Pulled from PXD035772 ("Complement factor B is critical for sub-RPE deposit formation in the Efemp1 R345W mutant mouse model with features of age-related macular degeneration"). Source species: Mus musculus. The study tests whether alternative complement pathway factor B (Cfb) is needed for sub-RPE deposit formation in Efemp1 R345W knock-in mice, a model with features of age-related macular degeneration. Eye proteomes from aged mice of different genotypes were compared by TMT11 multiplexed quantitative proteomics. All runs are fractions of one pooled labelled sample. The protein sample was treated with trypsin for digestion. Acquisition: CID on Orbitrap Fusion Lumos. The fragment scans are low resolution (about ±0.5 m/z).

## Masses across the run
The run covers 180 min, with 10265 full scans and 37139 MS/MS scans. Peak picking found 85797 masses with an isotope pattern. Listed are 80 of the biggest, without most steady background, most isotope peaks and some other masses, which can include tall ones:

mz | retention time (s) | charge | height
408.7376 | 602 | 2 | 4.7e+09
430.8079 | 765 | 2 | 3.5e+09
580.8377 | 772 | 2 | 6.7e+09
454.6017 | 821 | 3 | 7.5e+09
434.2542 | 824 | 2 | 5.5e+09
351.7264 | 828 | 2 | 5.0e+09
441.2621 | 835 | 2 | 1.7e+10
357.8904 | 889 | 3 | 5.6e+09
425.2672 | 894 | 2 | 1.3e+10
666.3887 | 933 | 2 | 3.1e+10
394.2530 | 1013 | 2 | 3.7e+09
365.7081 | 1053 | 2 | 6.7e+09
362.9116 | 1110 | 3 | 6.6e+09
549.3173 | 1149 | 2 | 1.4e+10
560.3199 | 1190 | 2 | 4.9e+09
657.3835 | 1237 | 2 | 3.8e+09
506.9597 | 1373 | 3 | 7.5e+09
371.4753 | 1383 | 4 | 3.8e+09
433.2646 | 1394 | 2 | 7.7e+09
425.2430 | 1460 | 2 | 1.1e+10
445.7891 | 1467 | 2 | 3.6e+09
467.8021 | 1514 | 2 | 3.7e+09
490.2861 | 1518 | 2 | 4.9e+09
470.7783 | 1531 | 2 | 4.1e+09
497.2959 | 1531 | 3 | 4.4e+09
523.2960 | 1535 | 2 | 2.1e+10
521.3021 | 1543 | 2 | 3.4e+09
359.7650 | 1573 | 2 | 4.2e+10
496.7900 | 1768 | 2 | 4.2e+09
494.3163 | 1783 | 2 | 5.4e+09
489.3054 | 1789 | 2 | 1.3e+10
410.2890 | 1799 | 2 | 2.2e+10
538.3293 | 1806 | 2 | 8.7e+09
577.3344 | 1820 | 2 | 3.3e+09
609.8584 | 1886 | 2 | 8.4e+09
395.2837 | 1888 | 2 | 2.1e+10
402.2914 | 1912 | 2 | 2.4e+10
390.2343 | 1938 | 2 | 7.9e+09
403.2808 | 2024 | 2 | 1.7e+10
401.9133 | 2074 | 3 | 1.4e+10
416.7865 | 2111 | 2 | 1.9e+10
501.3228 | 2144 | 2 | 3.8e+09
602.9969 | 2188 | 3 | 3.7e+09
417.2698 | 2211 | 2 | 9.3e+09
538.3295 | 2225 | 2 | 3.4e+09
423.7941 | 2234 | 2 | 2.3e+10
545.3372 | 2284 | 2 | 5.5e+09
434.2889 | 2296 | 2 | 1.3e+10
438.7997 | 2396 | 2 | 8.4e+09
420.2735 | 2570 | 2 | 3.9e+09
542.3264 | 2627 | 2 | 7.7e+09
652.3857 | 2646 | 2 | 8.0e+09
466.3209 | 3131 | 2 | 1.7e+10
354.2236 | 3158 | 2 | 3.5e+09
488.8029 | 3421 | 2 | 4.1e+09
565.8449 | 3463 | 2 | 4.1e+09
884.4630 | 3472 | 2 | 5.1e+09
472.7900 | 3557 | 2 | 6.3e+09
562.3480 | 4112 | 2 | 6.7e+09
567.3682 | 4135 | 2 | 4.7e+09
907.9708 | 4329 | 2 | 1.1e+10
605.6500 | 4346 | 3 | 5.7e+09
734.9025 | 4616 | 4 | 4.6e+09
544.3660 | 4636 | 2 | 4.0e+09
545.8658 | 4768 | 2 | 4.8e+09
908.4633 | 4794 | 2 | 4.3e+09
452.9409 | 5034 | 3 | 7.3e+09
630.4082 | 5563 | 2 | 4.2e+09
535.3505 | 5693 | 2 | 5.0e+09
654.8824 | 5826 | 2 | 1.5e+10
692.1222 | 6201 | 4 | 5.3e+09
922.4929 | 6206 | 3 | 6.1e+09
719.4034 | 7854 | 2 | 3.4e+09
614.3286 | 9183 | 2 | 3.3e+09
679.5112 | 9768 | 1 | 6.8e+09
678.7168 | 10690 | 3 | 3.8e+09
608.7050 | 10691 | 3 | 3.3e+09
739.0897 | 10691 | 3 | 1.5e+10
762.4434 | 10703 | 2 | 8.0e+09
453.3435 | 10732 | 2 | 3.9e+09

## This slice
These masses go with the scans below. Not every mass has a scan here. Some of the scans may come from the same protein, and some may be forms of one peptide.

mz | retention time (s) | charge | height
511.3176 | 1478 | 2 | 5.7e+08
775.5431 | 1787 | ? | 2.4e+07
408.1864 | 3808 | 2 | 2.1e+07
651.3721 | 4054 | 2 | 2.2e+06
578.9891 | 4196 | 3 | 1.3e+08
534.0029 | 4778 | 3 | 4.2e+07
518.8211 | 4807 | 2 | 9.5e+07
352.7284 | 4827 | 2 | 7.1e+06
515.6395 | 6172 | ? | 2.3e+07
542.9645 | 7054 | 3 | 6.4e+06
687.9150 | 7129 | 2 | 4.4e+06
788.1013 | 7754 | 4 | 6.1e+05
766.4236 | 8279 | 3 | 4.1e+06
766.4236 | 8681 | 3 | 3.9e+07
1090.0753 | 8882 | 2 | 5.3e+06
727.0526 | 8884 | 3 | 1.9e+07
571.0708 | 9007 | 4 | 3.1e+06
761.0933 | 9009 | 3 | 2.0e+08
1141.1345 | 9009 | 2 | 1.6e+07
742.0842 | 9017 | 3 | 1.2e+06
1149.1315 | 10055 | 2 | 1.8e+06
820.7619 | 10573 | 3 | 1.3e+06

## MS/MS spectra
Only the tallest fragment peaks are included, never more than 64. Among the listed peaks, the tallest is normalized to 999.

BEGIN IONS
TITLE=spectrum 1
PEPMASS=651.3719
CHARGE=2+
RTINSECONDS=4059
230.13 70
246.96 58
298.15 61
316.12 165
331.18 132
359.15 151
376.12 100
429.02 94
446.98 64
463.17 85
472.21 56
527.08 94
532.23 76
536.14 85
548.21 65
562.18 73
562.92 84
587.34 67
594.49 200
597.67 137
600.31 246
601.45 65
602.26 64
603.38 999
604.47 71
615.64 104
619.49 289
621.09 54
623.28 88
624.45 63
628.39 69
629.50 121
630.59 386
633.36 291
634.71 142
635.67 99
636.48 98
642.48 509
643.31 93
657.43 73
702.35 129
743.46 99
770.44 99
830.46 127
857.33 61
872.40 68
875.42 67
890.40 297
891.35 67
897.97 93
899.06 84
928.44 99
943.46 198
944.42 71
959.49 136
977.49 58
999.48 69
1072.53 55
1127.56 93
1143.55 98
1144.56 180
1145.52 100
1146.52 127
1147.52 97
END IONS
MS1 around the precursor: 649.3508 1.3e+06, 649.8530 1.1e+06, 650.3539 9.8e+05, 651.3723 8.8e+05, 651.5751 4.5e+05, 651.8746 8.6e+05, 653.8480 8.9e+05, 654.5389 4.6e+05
Ion assignments:
y5+: 532.23
y7+: 702.35
y8+: 830.46
y9+: 943.46
b1+: 359.15
b3+: 600.31
b4+: 657.43
b5+: 770.44
b6+: 857.33
b7+: 928.44
b8+: 999.48
b9+: 1127.56
y6-NH3+: 628.39
a1+: 331.18
prec-H2O++: 642.48
b3+ iso1: 601.45
y9+ iso1: 944.42
Best hit: [TMT6plex]-ELQGLSAAQR (confidence 99%)
From: Transmembrane channel-like protein 6 (Tmc6, Q7TN60)

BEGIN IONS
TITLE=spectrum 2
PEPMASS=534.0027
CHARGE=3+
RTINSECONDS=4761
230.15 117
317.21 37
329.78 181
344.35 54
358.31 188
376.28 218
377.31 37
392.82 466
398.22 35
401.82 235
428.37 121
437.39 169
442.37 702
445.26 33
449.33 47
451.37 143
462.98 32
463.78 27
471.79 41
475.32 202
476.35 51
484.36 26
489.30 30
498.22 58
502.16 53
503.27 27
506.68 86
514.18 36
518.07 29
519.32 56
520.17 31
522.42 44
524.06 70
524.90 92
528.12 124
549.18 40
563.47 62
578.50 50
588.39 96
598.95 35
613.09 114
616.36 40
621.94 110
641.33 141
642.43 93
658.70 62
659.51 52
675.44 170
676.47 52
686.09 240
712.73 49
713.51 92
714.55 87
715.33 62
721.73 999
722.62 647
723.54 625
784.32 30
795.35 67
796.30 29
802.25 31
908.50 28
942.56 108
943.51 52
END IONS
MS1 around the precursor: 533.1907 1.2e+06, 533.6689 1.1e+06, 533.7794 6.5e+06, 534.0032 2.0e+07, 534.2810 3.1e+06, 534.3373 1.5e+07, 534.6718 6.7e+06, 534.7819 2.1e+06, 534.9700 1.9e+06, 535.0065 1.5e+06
Ion assignments:
y1+: 376.28
y2+: 475.32
y3+: 588.39
y4+: 675.44
y7+: 942.56
y7++: 471.79
y9++: 578.50
b1+: 317.21
b2+: 445.26
b3+: 502.16
b4++: 329.78
b8++: 506.68
b9++: 563.47
b10++: 613.09
y1-H2O+: 358.31
b4-NH3+: 641.33
b7-NH3+: 908.50
prec-H2O+++: 528.12
y1+ iso1: 377.31
y2+ iso1: 476.35
y4+ iso1: 676.47
y7+ iso1: 943.51
Best hit: [TMT6plex]-SQGRPGISLVK[TMT6plex] (confidence 99%)
From: Collagen alpha-1(VI) chain (Col6a1, Q04857)

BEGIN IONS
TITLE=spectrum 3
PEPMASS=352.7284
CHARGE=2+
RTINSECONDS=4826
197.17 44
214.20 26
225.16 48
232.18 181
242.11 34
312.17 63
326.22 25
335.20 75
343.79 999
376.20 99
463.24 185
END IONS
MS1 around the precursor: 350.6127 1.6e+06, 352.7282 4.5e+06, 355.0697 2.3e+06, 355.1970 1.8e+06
Ion assignments: none made
Best hit: not identified

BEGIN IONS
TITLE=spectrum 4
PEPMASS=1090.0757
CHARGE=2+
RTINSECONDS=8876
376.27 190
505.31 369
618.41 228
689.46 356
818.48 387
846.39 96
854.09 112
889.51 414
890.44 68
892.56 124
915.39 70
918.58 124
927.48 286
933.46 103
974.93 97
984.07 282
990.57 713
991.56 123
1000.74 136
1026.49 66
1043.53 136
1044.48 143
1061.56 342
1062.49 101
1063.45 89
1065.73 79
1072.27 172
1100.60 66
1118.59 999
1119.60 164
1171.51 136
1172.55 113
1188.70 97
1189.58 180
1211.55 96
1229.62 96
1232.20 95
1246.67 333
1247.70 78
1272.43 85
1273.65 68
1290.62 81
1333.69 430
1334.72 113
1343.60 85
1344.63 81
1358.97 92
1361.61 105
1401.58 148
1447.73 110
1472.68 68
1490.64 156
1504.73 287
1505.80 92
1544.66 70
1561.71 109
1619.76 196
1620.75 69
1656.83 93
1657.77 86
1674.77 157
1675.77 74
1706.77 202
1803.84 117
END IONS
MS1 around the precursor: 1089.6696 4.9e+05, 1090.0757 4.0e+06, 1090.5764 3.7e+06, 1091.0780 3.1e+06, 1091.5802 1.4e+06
Ion assignments:
y1+: 376.27
y2+: 505.31
y3+: 618.41
y4+: 689.46
y5+: 818.48
y6+: 889.51
y7+: 990.57
y9+: 1118.59
y10+: 1246.67
y11+: 1333.69
y12+: 1447.73
y13+: 1504.73
y14+: 1619.76
y15+: 1706.77
y15++: 854.09
y16++: 927.48
y17++: 984.07
b8+: 846.39
b9+: 933.46
b12+: 1189.58
b13+: 1290.62
b14+: 1361.61
b15+: 1490.64
b16+: 1561.71
b17+: 1674.77
b18+: 1803.84
y10-NH3+: 1229.62
y16-H2O++: 918.58
b9-H2O+: 915.39
b10-H2O+: 1043.53
b10-NH3+: 1044.48
b12-H2O+: 1171.51
b14-H2O+: 1343.60
b15-H2O+: 1472.68
b16-NH3+: 1544.66
b17-H2O+: 1656.83
y8+ or b10+: 1061.56
y6+ iso1: 890.44
y7+ iso1: 991.56
y9+ iso1: 1119.60
y10+ iso1: 1247.70
y11+ iso1: 1334.72
y13+ iso1: 1505.80
y14+ iso1: 1620.75
b17+ iso1: 1675.77
Best hit: VLLFSDGNSQGATAEAIEK[TMT6plex] (confidence 99%)
From: Collagen alpha-1(VI) chain (Col6a1, Q04857)

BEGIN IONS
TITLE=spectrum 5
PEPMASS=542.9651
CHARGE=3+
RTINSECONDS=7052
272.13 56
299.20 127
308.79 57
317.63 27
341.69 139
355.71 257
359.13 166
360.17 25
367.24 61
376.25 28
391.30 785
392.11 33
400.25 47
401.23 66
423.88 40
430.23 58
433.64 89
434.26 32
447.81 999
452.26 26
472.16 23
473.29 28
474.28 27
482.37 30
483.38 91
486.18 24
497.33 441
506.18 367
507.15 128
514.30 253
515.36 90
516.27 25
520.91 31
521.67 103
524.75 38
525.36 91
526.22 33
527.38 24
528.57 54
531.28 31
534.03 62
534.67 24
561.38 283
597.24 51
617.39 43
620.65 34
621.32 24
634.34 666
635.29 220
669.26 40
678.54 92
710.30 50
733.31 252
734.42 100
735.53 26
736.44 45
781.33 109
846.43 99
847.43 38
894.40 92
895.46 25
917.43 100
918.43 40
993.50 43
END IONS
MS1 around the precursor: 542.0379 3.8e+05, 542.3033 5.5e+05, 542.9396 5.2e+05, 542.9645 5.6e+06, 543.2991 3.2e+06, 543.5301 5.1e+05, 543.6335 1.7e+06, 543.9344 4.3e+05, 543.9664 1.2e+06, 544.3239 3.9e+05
Ion assignments:
y2+: 272.13
y3+: 359.13
y4+: 506.18
y5+: 634.34
y5++: 317.63
y6+: 733.31
y6++: 367.24
y7+: 846.43
y8+: 917.43
b3+: 597.24
b3++: 299.20
b4+: 710.30
b4++: 355.71
b5+: 781.33
b5++: 391.30
b6+: 894.40
b6++: 447.81
b7+: 993.50
b7++: 497.33
b8++: 561.38
b10++: 678.54
y3+ iso1: 360.17
y4+ iso1: 507.15
y5+ iso1: 635.29
y6+ iso1: 734.42
y7+ iso1: 847.43
b6+ iso1: 895.46
y8+ iso1: 918.43
Best hit: [TMT6plex]-DHDIALVQFSPR (confidence 99%)
From: Transmembrane protease serine 11A (Tmprss11a, Q3UQ41)

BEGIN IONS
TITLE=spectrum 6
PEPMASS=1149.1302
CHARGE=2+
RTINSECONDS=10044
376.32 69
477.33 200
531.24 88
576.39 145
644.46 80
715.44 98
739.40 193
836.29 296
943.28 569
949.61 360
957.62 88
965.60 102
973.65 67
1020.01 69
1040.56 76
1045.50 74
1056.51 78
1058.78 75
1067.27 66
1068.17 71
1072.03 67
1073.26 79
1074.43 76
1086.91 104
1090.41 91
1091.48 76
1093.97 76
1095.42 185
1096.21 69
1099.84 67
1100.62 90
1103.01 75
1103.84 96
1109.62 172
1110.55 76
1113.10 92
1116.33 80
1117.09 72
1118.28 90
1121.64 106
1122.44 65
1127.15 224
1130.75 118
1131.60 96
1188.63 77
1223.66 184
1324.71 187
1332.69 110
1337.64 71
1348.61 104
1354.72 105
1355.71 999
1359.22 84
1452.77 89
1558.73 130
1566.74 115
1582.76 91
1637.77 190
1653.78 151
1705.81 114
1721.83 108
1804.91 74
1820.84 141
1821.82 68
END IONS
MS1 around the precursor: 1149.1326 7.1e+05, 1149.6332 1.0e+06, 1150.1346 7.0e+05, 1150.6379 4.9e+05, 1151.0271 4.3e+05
Ion assignments: none made
Best hit: unassigned

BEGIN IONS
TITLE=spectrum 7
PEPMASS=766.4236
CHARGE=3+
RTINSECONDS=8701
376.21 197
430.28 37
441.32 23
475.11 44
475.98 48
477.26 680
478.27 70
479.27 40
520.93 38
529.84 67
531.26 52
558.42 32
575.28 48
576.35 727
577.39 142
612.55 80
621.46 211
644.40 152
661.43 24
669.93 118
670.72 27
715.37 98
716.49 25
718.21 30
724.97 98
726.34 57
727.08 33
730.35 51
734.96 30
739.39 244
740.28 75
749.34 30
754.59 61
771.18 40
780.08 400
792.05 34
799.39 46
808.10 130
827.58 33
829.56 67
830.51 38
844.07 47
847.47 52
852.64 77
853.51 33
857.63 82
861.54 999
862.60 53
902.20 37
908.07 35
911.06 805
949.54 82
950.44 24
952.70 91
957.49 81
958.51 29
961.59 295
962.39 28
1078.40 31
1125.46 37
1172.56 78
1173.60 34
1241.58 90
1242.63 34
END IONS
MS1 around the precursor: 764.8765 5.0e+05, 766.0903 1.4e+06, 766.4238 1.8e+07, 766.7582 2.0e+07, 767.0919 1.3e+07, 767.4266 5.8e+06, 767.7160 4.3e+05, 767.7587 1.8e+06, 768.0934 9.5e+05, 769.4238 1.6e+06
Ion assignments:
y1+: 376.21
y2+: 477.26
y3+: 576.35
y4+: 739.39
y7+: 1125.46
y10++: 734.96
y11++: 792.05
y12++: 827.58
b2+: 430.28
b3+: 531.26
b4+: 644.40
b5+: 715.37
b6+: 829.56
b7+: 957.49
b8++: 529.84
b9+: 1172.56
b12++: 780.08
b13++: 861.54
b14++: 911.06
b15++: 961.59
y3-H2O+: 558.42
b15-H2O++: 952.70
y2+ iso1: 478.27
y3+ iso1: 577.39
b5+ iso1: 716.49
y4+ iso1: 740.28
b6+ iso1: 830.51
b7+ iso1: 958.51
b9+ iso1: 1173.60
Best hit: [TMT6plex]-SITIANQTNC[Carbamidomethyl]P[Oxidation]LYVTK[TMT6plex] (confidence 65%)
From: Dihydropyrimidinase-related protein 2 (Dpysl2, O08553), if the peptide is right

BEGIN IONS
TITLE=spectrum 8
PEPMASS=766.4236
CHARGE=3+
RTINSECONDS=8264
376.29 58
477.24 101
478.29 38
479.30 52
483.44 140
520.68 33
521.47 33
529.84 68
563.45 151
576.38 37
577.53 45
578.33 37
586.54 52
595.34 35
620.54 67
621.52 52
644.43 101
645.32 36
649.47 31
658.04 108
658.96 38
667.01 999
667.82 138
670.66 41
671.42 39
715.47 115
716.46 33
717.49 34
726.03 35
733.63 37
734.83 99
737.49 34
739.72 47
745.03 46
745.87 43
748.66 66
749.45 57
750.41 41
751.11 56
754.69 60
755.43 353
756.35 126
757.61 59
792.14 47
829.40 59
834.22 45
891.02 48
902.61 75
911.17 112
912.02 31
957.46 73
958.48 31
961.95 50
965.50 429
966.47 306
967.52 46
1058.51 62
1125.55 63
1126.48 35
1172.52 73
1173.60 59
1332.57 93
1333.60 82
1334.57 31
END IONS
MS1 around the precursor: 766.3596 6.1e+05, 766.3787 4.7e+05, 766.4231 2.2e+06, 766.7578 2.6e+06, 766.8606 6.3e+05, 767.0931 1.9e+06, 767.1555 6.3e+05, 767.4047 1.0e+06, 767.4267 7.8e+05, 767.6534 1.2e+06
Ion assignments:
y1+: 376.29
y2+: 477.24
y3+: 576.38
y6+: 965.50
y6++: 483.44
y7+: 1125.55
y7++: 563.45
y10++: 734.83
b4+: 644.43
b5+: 715.47
b6+: 829.40
b7+: 957.46
b8+: 1058.51
b8++: 529.84
b9+: 1172.52
b10+: 1332.57
b10++: 667.01
b14++: 911.17
b10-H2O++: 658.04
y2+ iso1: 478.29
b4+ iso1: 645.32
b5+ iso1: 716.46
b7+ iso1: 958.48
y6+ iso1: 966.47
y7+ iso1: 1126.48
b9+ iso1: 1173.60
b10+ iso1: 1333.60
Best hit: [TMT6plex]-SITIANQTNC[Carbamidomethyl]P[Oxidation]LYVTK[TMT6plex] (confidence 55%)
From: Dihydropyrimidinase-related protein 2 (Dpysl2, O08553), if the peptide is right

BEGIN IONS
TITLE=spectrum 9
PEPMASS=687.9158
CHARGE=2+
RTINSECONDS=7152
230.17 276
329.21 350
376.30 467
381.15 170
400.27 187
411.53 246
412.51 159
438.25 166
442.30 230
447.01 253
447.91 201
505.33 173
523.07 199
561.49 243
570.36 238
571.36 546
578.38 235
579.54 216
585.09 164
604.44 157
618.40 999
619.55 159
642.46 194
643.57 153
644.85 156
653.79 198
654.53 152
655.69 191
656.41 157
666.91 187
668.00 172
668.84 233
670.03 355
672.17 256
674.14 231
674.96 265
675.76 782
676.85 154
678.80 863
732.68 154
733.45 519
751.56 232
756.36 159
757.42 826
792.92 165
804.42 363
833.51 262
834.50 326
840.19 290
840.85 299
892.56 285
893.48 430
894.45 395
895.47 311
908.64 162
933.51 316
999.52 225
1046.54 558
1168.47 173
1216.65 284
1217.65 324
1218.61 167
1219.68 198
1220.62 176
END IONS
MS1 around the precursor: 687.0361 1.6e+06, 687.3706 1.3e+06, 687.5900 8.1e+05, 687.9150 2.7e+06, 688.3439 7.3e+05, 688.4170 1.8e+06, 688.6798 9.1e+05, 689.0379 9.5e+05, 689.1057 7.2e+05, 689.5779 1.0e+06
Ion assignments:
y1+: 376.30
y2+: 505.33
y3+: 618.40
y4+: 733.45
y5+: 804.42
y6+: 933.51
y7+: 1046.54
b1+: 329.21
b2+: 442.30
b3+: 571.36
b4+: 642.46
b5+: 757.42
b7+: 999.52
prec-H2O++: 678.80
y3+ iso1: 619.55
Best hit: [TMT6plex]-VIEADLEK[TMT6plex] (confidence 99%)
From: Zinc transporter ZIP3 (Slc39a3, Q99K24)

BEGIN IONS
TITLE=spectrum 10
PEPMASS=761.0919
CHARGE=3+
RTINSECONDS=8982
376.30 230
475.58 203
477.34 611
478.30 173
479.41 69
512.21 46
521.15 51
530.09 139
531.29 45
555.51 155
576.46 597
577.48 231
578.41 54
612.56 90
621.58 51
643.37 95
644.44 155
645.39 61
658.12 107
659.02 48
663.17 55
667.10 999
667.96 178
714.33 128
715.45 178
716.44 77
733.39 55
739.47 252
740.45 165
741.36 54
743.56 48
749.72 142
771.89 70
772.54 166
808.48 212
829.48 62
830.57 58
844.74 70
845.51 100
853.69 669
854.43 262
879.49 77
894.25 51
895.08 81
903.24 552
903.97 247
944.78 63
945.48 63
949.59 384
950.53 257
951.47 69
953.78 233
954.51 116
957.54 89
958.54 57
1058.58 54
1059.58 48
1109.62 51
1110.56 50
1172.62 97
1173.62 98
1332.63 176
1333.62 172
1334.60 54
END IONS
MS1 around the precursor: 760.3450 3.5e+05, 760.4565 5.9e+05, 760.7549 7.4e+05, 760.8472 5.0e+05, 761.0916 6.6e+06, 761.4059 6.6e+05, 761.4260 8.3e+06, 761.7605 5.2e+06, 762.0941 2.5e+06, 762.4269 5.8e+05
Ion assignments:
y1+: 376.30
y2+: 477.34
y3+: 576.46
y4+: 739.47
y6+: 949.59
y6++: 475.58
y7+: 1109.62
y7++: 555.51
y8++: 612.56
y9++: 663.17
b4+: 644.44
b5+: 715.45
b6+: 829.48
b7+: 957.54
b8+: 1058.58
b8++: 530.09
b9+: 1172.62
b10+: 1332.63
b10++: 667.10
b12++: 771.89
b13++: 853.69
b14++: 903.24
b15++: 953.78
b10-H2O++: 658.12
y2+ iso1: 478.30
y3+ iso1: 577.48
b4+ iso1: 645.39
b5+ iso1: 716.44
y6+ iso1: 950.53
b7+ iso1: 958.54
b10+ iso1: 1333.62
Best hit: [TMT6plex]-SITIANQTNC[Carbamidomethyl]PLYVTK[TMT6plex] (confidence 99%)
From: Dihydropyrimidinase-related protein 2 (Dpysl2, O08553)

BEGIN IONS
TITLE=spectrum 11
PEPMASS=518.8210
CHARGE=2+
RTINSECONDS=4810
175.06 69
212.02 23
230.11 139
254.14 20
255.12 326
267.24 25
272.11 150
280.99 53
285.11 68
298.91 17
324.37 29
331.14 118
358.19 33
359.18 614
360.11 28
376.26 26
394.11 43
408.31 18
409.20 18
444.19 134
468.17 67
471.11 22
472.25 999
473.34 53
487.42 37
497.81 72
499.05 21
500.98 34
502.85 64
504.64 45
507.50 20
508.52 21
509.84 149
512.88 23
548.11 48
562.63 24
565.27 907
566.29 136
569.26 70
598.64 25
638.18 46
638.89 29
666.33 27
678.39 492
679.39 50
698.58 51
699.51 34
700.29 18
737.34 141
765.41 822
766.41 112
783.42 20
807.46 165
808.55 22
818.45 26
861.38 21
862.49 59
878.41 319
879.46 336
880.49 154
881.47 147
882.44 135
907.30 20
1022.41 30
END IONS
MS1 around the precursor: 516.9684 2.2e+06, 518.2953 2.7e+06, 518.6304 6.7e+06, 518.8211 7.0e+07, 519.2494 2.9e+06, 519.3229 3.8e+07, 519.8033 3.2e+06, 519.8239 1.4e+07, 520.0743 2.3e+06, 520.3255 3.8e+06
Ion assignments:
y1+: 175.06
y2+: 272.11
y4+: 468.17
y5+: 565.27
y6+: 678.39
b1+: 359.18
b2+: 472.25
b3+: 569.26
b4+: 666.33
b5+: 765.41
b6+: 862.49
y2-H2O+: 254.14
y2-NH3+: 255.12
a1+: 331.14
a2+: 444.19
a5+: 737.34
prec-H2O++: 509.84
b1+ iso1: 360.11
b2+ iso1: 473.34
y5+ iso1: 566.29
y6+ iso1: 679.39
b5+ iso1: 766.41
Best hit: [TMT6plex]-EIPPVPR (confidence 99%)
From: Collagen alpha-1(VIII) chain (Col8a1, Q00780)

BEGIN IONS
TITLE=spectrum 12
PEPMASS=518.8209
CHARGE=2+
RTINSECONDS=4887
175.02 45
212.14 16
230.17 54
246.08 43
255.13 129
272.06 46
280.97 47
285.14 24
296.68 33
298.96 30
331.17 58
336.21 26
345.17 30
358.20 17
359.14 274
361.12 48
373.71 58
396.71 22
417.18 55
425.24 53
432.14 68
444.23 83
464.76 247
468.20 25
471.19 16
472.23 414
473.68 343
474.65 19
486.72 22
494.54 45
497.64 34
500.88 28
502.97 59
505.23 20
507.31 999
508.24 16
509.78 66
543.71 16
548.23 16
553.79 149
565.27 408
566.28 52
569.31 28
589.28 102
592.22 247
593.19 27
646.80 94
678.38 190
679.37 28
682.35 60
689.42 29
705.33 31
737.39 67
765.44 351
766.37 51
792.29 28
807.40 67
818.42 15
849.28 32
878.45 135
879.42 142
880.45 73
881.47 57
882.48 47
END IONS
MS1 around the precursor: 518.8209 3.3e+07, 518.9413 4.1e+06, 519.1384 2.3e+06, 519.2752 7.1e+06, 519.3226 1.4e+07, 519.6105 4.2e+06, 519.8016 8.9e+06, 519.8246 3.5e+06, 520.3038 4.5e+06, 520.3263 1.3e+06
Same precursor as scan 11. Shared peaks include scan 11's b2+, b3+, b5+, y1+, y2+, y4+, y5+ and y6+.
Ion assignments:
y1+: 175.02
y2+: 272.06
y4+: 468.20
y5+: 565.27
y6+: 678.38
b1+: 359.14
b2+: 472.23
b3+: 569.31
b5+: 765.44
y2-NH3+: 255.13
a1+: 331.17
a2+: 444.23
a5+: 737.39
prec-H2O++: 509.78
y5+ iso1: 566.28
y6+ iso1: 679.37
b5+ iso1: 766.37
Best hit: [TMT6plex]-EIPPVPR (confidence 90%)
From: Collagen alpha-1(VIII) chain (Col8a1, Q00780)

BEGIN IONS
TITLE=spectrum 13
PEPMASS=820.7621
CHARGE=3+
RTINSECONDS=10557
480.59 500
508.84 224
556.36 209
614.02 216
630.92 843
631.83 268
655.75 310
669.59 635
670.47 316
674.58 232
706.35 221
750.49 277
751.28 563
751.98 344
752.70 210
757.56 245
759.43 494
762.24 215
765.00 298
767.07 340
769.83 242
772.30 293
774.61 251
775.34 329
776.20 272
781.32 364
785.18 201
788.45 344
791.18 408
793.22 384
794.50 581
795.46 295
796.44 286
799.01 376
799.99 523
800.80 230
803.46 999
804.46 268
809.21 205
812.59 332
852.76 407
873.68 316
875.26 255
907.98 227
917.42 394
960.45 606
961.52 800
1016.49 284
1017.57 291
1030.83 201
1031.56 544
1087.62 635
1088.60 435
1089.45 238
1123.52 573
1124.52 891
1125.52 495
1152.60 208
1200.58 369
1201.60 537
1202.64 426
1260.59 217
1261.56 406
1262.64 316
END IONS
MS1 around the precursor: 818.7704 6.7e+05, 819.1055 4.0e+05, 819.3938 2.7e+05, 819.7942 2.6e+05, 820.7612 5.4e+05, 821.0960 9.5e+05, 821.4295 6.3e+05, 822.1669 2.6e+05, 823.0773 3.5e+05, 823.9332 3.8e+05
Ion assignments:
y8+: 960.45
y9+: 1123.52
y10+: 1260.59
y10++: 630.92
b3+: 556.36
b7+: 1016.49
b8+: 1087.62
b9+: 1200.58
b10++: 669.59
b12++: 794.50
b16++: 1030.83
y13++ or b11++: 751.28
b8+ iso1: 1088.60
Best hit: [TMT6plex]-NLVW[Dioxidation]NAGALHYSDEVEIIR (confidence 90%)
From: Collagen alpha-1(VI) chain (Col6a1, Q04857)

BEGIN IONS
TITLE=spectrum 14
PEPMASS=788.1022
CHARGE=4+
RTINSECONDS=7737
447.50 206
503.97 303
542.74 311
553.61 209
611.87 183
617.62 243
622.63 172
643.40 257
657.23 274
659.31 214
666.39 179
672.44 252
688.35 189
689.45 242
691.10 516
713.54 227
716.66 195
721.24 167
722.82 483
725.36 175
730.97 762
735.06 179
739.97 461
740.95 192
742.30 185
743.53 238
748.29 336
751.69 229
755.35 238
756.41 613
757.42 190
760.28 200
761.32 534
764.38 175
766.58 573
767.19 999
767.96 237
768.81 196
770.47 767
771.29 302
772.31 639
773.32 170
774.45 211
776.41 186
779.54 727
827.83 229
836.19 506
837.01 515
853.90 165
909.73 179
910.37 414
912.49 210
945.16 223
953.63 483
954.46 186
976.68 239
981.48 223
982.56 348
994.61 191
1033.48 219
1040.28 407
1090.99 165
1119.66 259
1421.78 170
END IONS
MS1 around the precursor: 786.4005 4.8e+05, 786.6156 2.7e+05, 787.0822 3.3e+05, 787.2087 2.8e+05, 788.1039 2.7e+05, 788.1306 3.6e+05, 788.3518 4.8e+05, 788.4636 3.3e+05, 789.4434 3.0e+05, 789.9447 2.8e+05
Ion assignments:
y8++: 672.44
y9++: 722.82
y11++: 836.19
y12++: 910.37
y13++: 953.63
y14++: 1033.48
y14+++: 689.45
y15++: 1090.99
y16++: 1119.66
b6+: 912.49
b8++: 542.74
b10++: 666.39
b11++: 739.97
b11-H2O++: 730.97
Best hit: [TMT6plex]-HTDESLGDC[Carbamidomethyl]SFLNTC[Carbamidomethyl]FHM[Oxidation]DTC[Carbamidomethyl]K[TMT6plex] (confidence 90%)
From: N(6)-adenosine-methyltransferase catalytic subunit METTL3 (Mettl3, Q8C3P7)

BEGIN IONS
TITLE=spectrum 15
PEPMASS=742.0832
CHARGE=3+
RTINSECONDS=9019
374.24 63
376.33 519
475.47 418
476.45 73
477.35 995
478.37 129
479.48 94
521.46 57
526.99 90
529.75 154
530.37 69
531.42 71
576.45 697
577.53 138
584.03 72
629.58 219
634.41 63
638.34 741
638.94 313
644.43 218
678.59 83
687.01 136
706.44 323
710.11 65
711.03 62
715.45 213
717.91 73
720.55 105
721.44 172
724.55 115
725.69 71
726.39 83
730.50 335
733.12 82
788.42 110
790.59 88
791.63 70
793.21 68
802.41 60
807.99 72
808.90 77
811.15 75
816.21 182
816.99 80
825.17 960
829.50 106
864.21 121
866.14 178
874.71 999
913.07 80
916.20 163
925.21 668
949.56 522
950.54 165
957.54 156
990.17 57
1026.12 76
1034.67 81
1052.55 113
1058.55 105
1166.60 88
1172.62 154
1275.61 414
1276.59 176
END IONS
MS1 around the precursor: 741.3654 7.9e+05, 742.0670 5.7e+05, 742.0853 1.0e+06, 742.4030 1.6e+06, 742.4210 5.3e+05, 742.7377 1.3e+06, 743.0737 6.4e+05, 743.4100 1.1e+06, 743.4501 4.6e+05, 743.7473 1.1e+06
Against scan 10, the neutral mass is about 57.03 Da lighter. Shared peaks include scan 10's b8+, b8++, b9+, y1+, y2+, y3+, y6+ and y6++. Moved by the same mass, divided by the ion's charge: that scan's b10+ to 1275.61, b10++ to 638.34, b13++ to 825.17, b14++ to 874.71, b15++ to 925.21.
Ion assignments:
y1+: 376.33
y2+: 477.35
y3+: 576.45
y6+: 949.56
y6++: 475.47
y7+: 1052.55
y7++: 526.99
y8+: 1166.60
y8++: 584.03
y9++: 634.41
b3+: 531.42
b4+: 644.43
b5+: 715.45
b6+: 829.50
b7+: 957.54
b8+: 1058.55
b8++: 529.75
b9+: 1172.62
b10+: 1275.61
b10++: 638.34
b11++: 687.01
b13++: 825.17
b14++: 874.71
b15++: 925.21
y4-H2O+: 721.44
y7-H2O+: 1034.67
b15-H2O++: 916.20
y2+ iso1: 478.37
y3+ iso1: 577.53
y6+ iso1: 950.54
b10+ iso1: 1276.59
Best hit: [TMT6plex]-SITIANQTNCPLYVTK[TMT6plex] (confidence 99%)
From: Dihydropyrimidinase-related protein 2 (Dpysl2, O08553)

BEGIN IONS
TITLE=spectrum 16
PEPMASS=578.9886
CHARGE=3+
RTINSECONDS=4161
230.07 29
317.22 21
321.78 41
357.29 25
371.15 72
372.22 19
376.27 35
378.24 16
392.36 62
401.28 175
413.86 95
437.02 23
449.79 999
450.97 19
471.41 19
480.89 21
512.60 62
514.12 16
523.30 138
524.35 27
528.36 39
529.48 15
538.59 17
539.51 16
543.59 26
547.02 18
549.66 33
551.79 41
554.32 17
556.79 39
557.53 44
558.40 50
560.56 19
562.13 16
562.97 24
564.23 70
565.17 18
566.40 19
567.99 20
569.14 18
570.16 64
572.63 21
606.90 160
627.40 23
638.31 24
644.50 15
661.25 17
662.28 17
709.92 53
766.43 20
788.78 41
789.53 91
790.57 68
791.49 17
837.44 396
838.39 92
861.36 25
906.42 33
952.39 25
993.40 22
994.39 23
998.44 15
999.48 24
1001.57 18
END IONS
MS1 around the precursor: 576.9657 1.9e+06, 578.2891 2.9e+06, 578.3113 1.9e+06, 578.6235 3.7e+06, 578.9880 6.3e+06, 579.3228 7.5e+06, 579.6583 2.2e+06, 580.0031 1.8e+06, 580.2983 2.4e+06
Ion assignments:
y1+: 376.27
y2+: 523.30
y3+: 638.31
y4+: 766.43
y5+: 837.44
y10++: 709.92
b1+: 317.22
b3+: 528.36
b4+: 627.40
b5++: 392.36
b6++: 449.79
b9++: 606.90
y2+ iso1: 524.35
b3+ iso1: 529.48
y5+ iso1: 838.39
Best hit: [TMT6plex]-SPNVRN[Deamidated]AQDFK[TMT6plex] (confidence 95%)
From: Collagen alpha-1(VI) chain (Col6a1, Q04857)

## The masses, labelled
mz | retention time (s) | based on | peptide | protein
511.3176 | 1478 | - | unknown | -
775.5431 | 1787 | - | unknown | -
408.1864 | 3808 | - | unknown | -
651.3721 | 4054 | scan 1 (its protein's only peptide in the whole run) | [TMT6plex]-ELQGLSAAQR | Tmc6 (rests on one peptide)
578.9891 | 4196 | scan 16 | [TMT6plex]-SPNVRN[Deamidated]AQDFK[TMT6plex] | Col6a1
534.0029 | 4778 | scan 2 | [TMT6plex]-SQGRPGISLVK[TMT6plex] | Col6a1
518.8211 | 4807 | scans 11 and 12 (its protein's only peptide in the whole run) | [TMT6plex]-EIPPVPR | Col8a1 (rests on one peptide)
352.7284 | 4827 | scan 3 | unknown | -
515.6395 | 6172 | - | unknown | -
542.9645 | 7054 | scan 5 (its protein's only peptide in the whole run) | [TMT6plex]-DHDIALVQFSPR | Tmprss11a (rests on one peptide)
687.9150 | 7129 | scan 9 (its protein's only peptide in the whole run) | [TMT6plex]-VIEADLEK[TMT6plex] | Slc39a3 (rests on one peptide)
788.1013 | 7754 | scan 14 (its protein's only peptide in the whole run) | [TMT6plex]-HTDESLGDC[Carbamidomethyl]SFLNTC[Carbamidomethyl]FHM[Oxidation]DTC[Carbamidomethyl]K[TMT6plex] | Mettl3 (rests on one peptide)
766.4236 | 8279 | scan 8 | [TMT6plex]-SITIANQTNC[Carbamidomethyl]P[Oxidation]LYVTK[TMT6plex] (uncertain) | Dpysl2, if the peptide is right
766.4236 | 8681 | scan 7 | [TMT6plex]-SITIANQTNC[Carbamidomethyl]P[Oxidation]LYVTK[TMT6plex] (uncertain) | Dpysl2, if the peptide is right
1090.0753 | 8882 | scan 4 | VLLFSDGNSQGATAEAIEK[TMT6plex] | Col6a1
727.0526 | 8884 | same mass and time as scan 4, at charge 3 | VLLFSDGNSQGATAEAIEK[TMT6plex] | Col6a1
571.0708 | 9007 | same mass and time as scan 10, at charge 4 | [TMT6plex]-SITIANQTNC[Carbamidomethyl]PLYVTK[TMT6plex] | Dpysl2
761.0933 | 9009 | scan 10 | [TMT6plex]-SITIANQTNC[Carbamidomethyl]PLYVTK[TMT6plex] | Dpysl2
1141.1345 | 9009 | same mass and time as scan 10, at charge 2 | [TMT6plex]-SITIANQTNC[Carbamidomethyl]PLYVTK[TMT6plex] | Dpysl2
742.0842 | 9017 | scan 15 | [TMT6plex]-SITIANQTNCPLYVTK[TMT6plex] | Dpysl2
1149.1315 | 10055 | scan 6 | unknown | -
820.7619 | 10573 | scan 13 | [TMT6plex]-NLVW[Dioxidation]NAGALHYSDEVEIIR | Col6a1

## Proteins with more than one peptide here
- Scans 2, 4, 13 and 16: 4 peptides of Collagen alpha-1(VI) chain (Col6a1, Q04857). These scans cover residues 82-100, 677-687, 777-787 and 936-954 of its 1025 residues.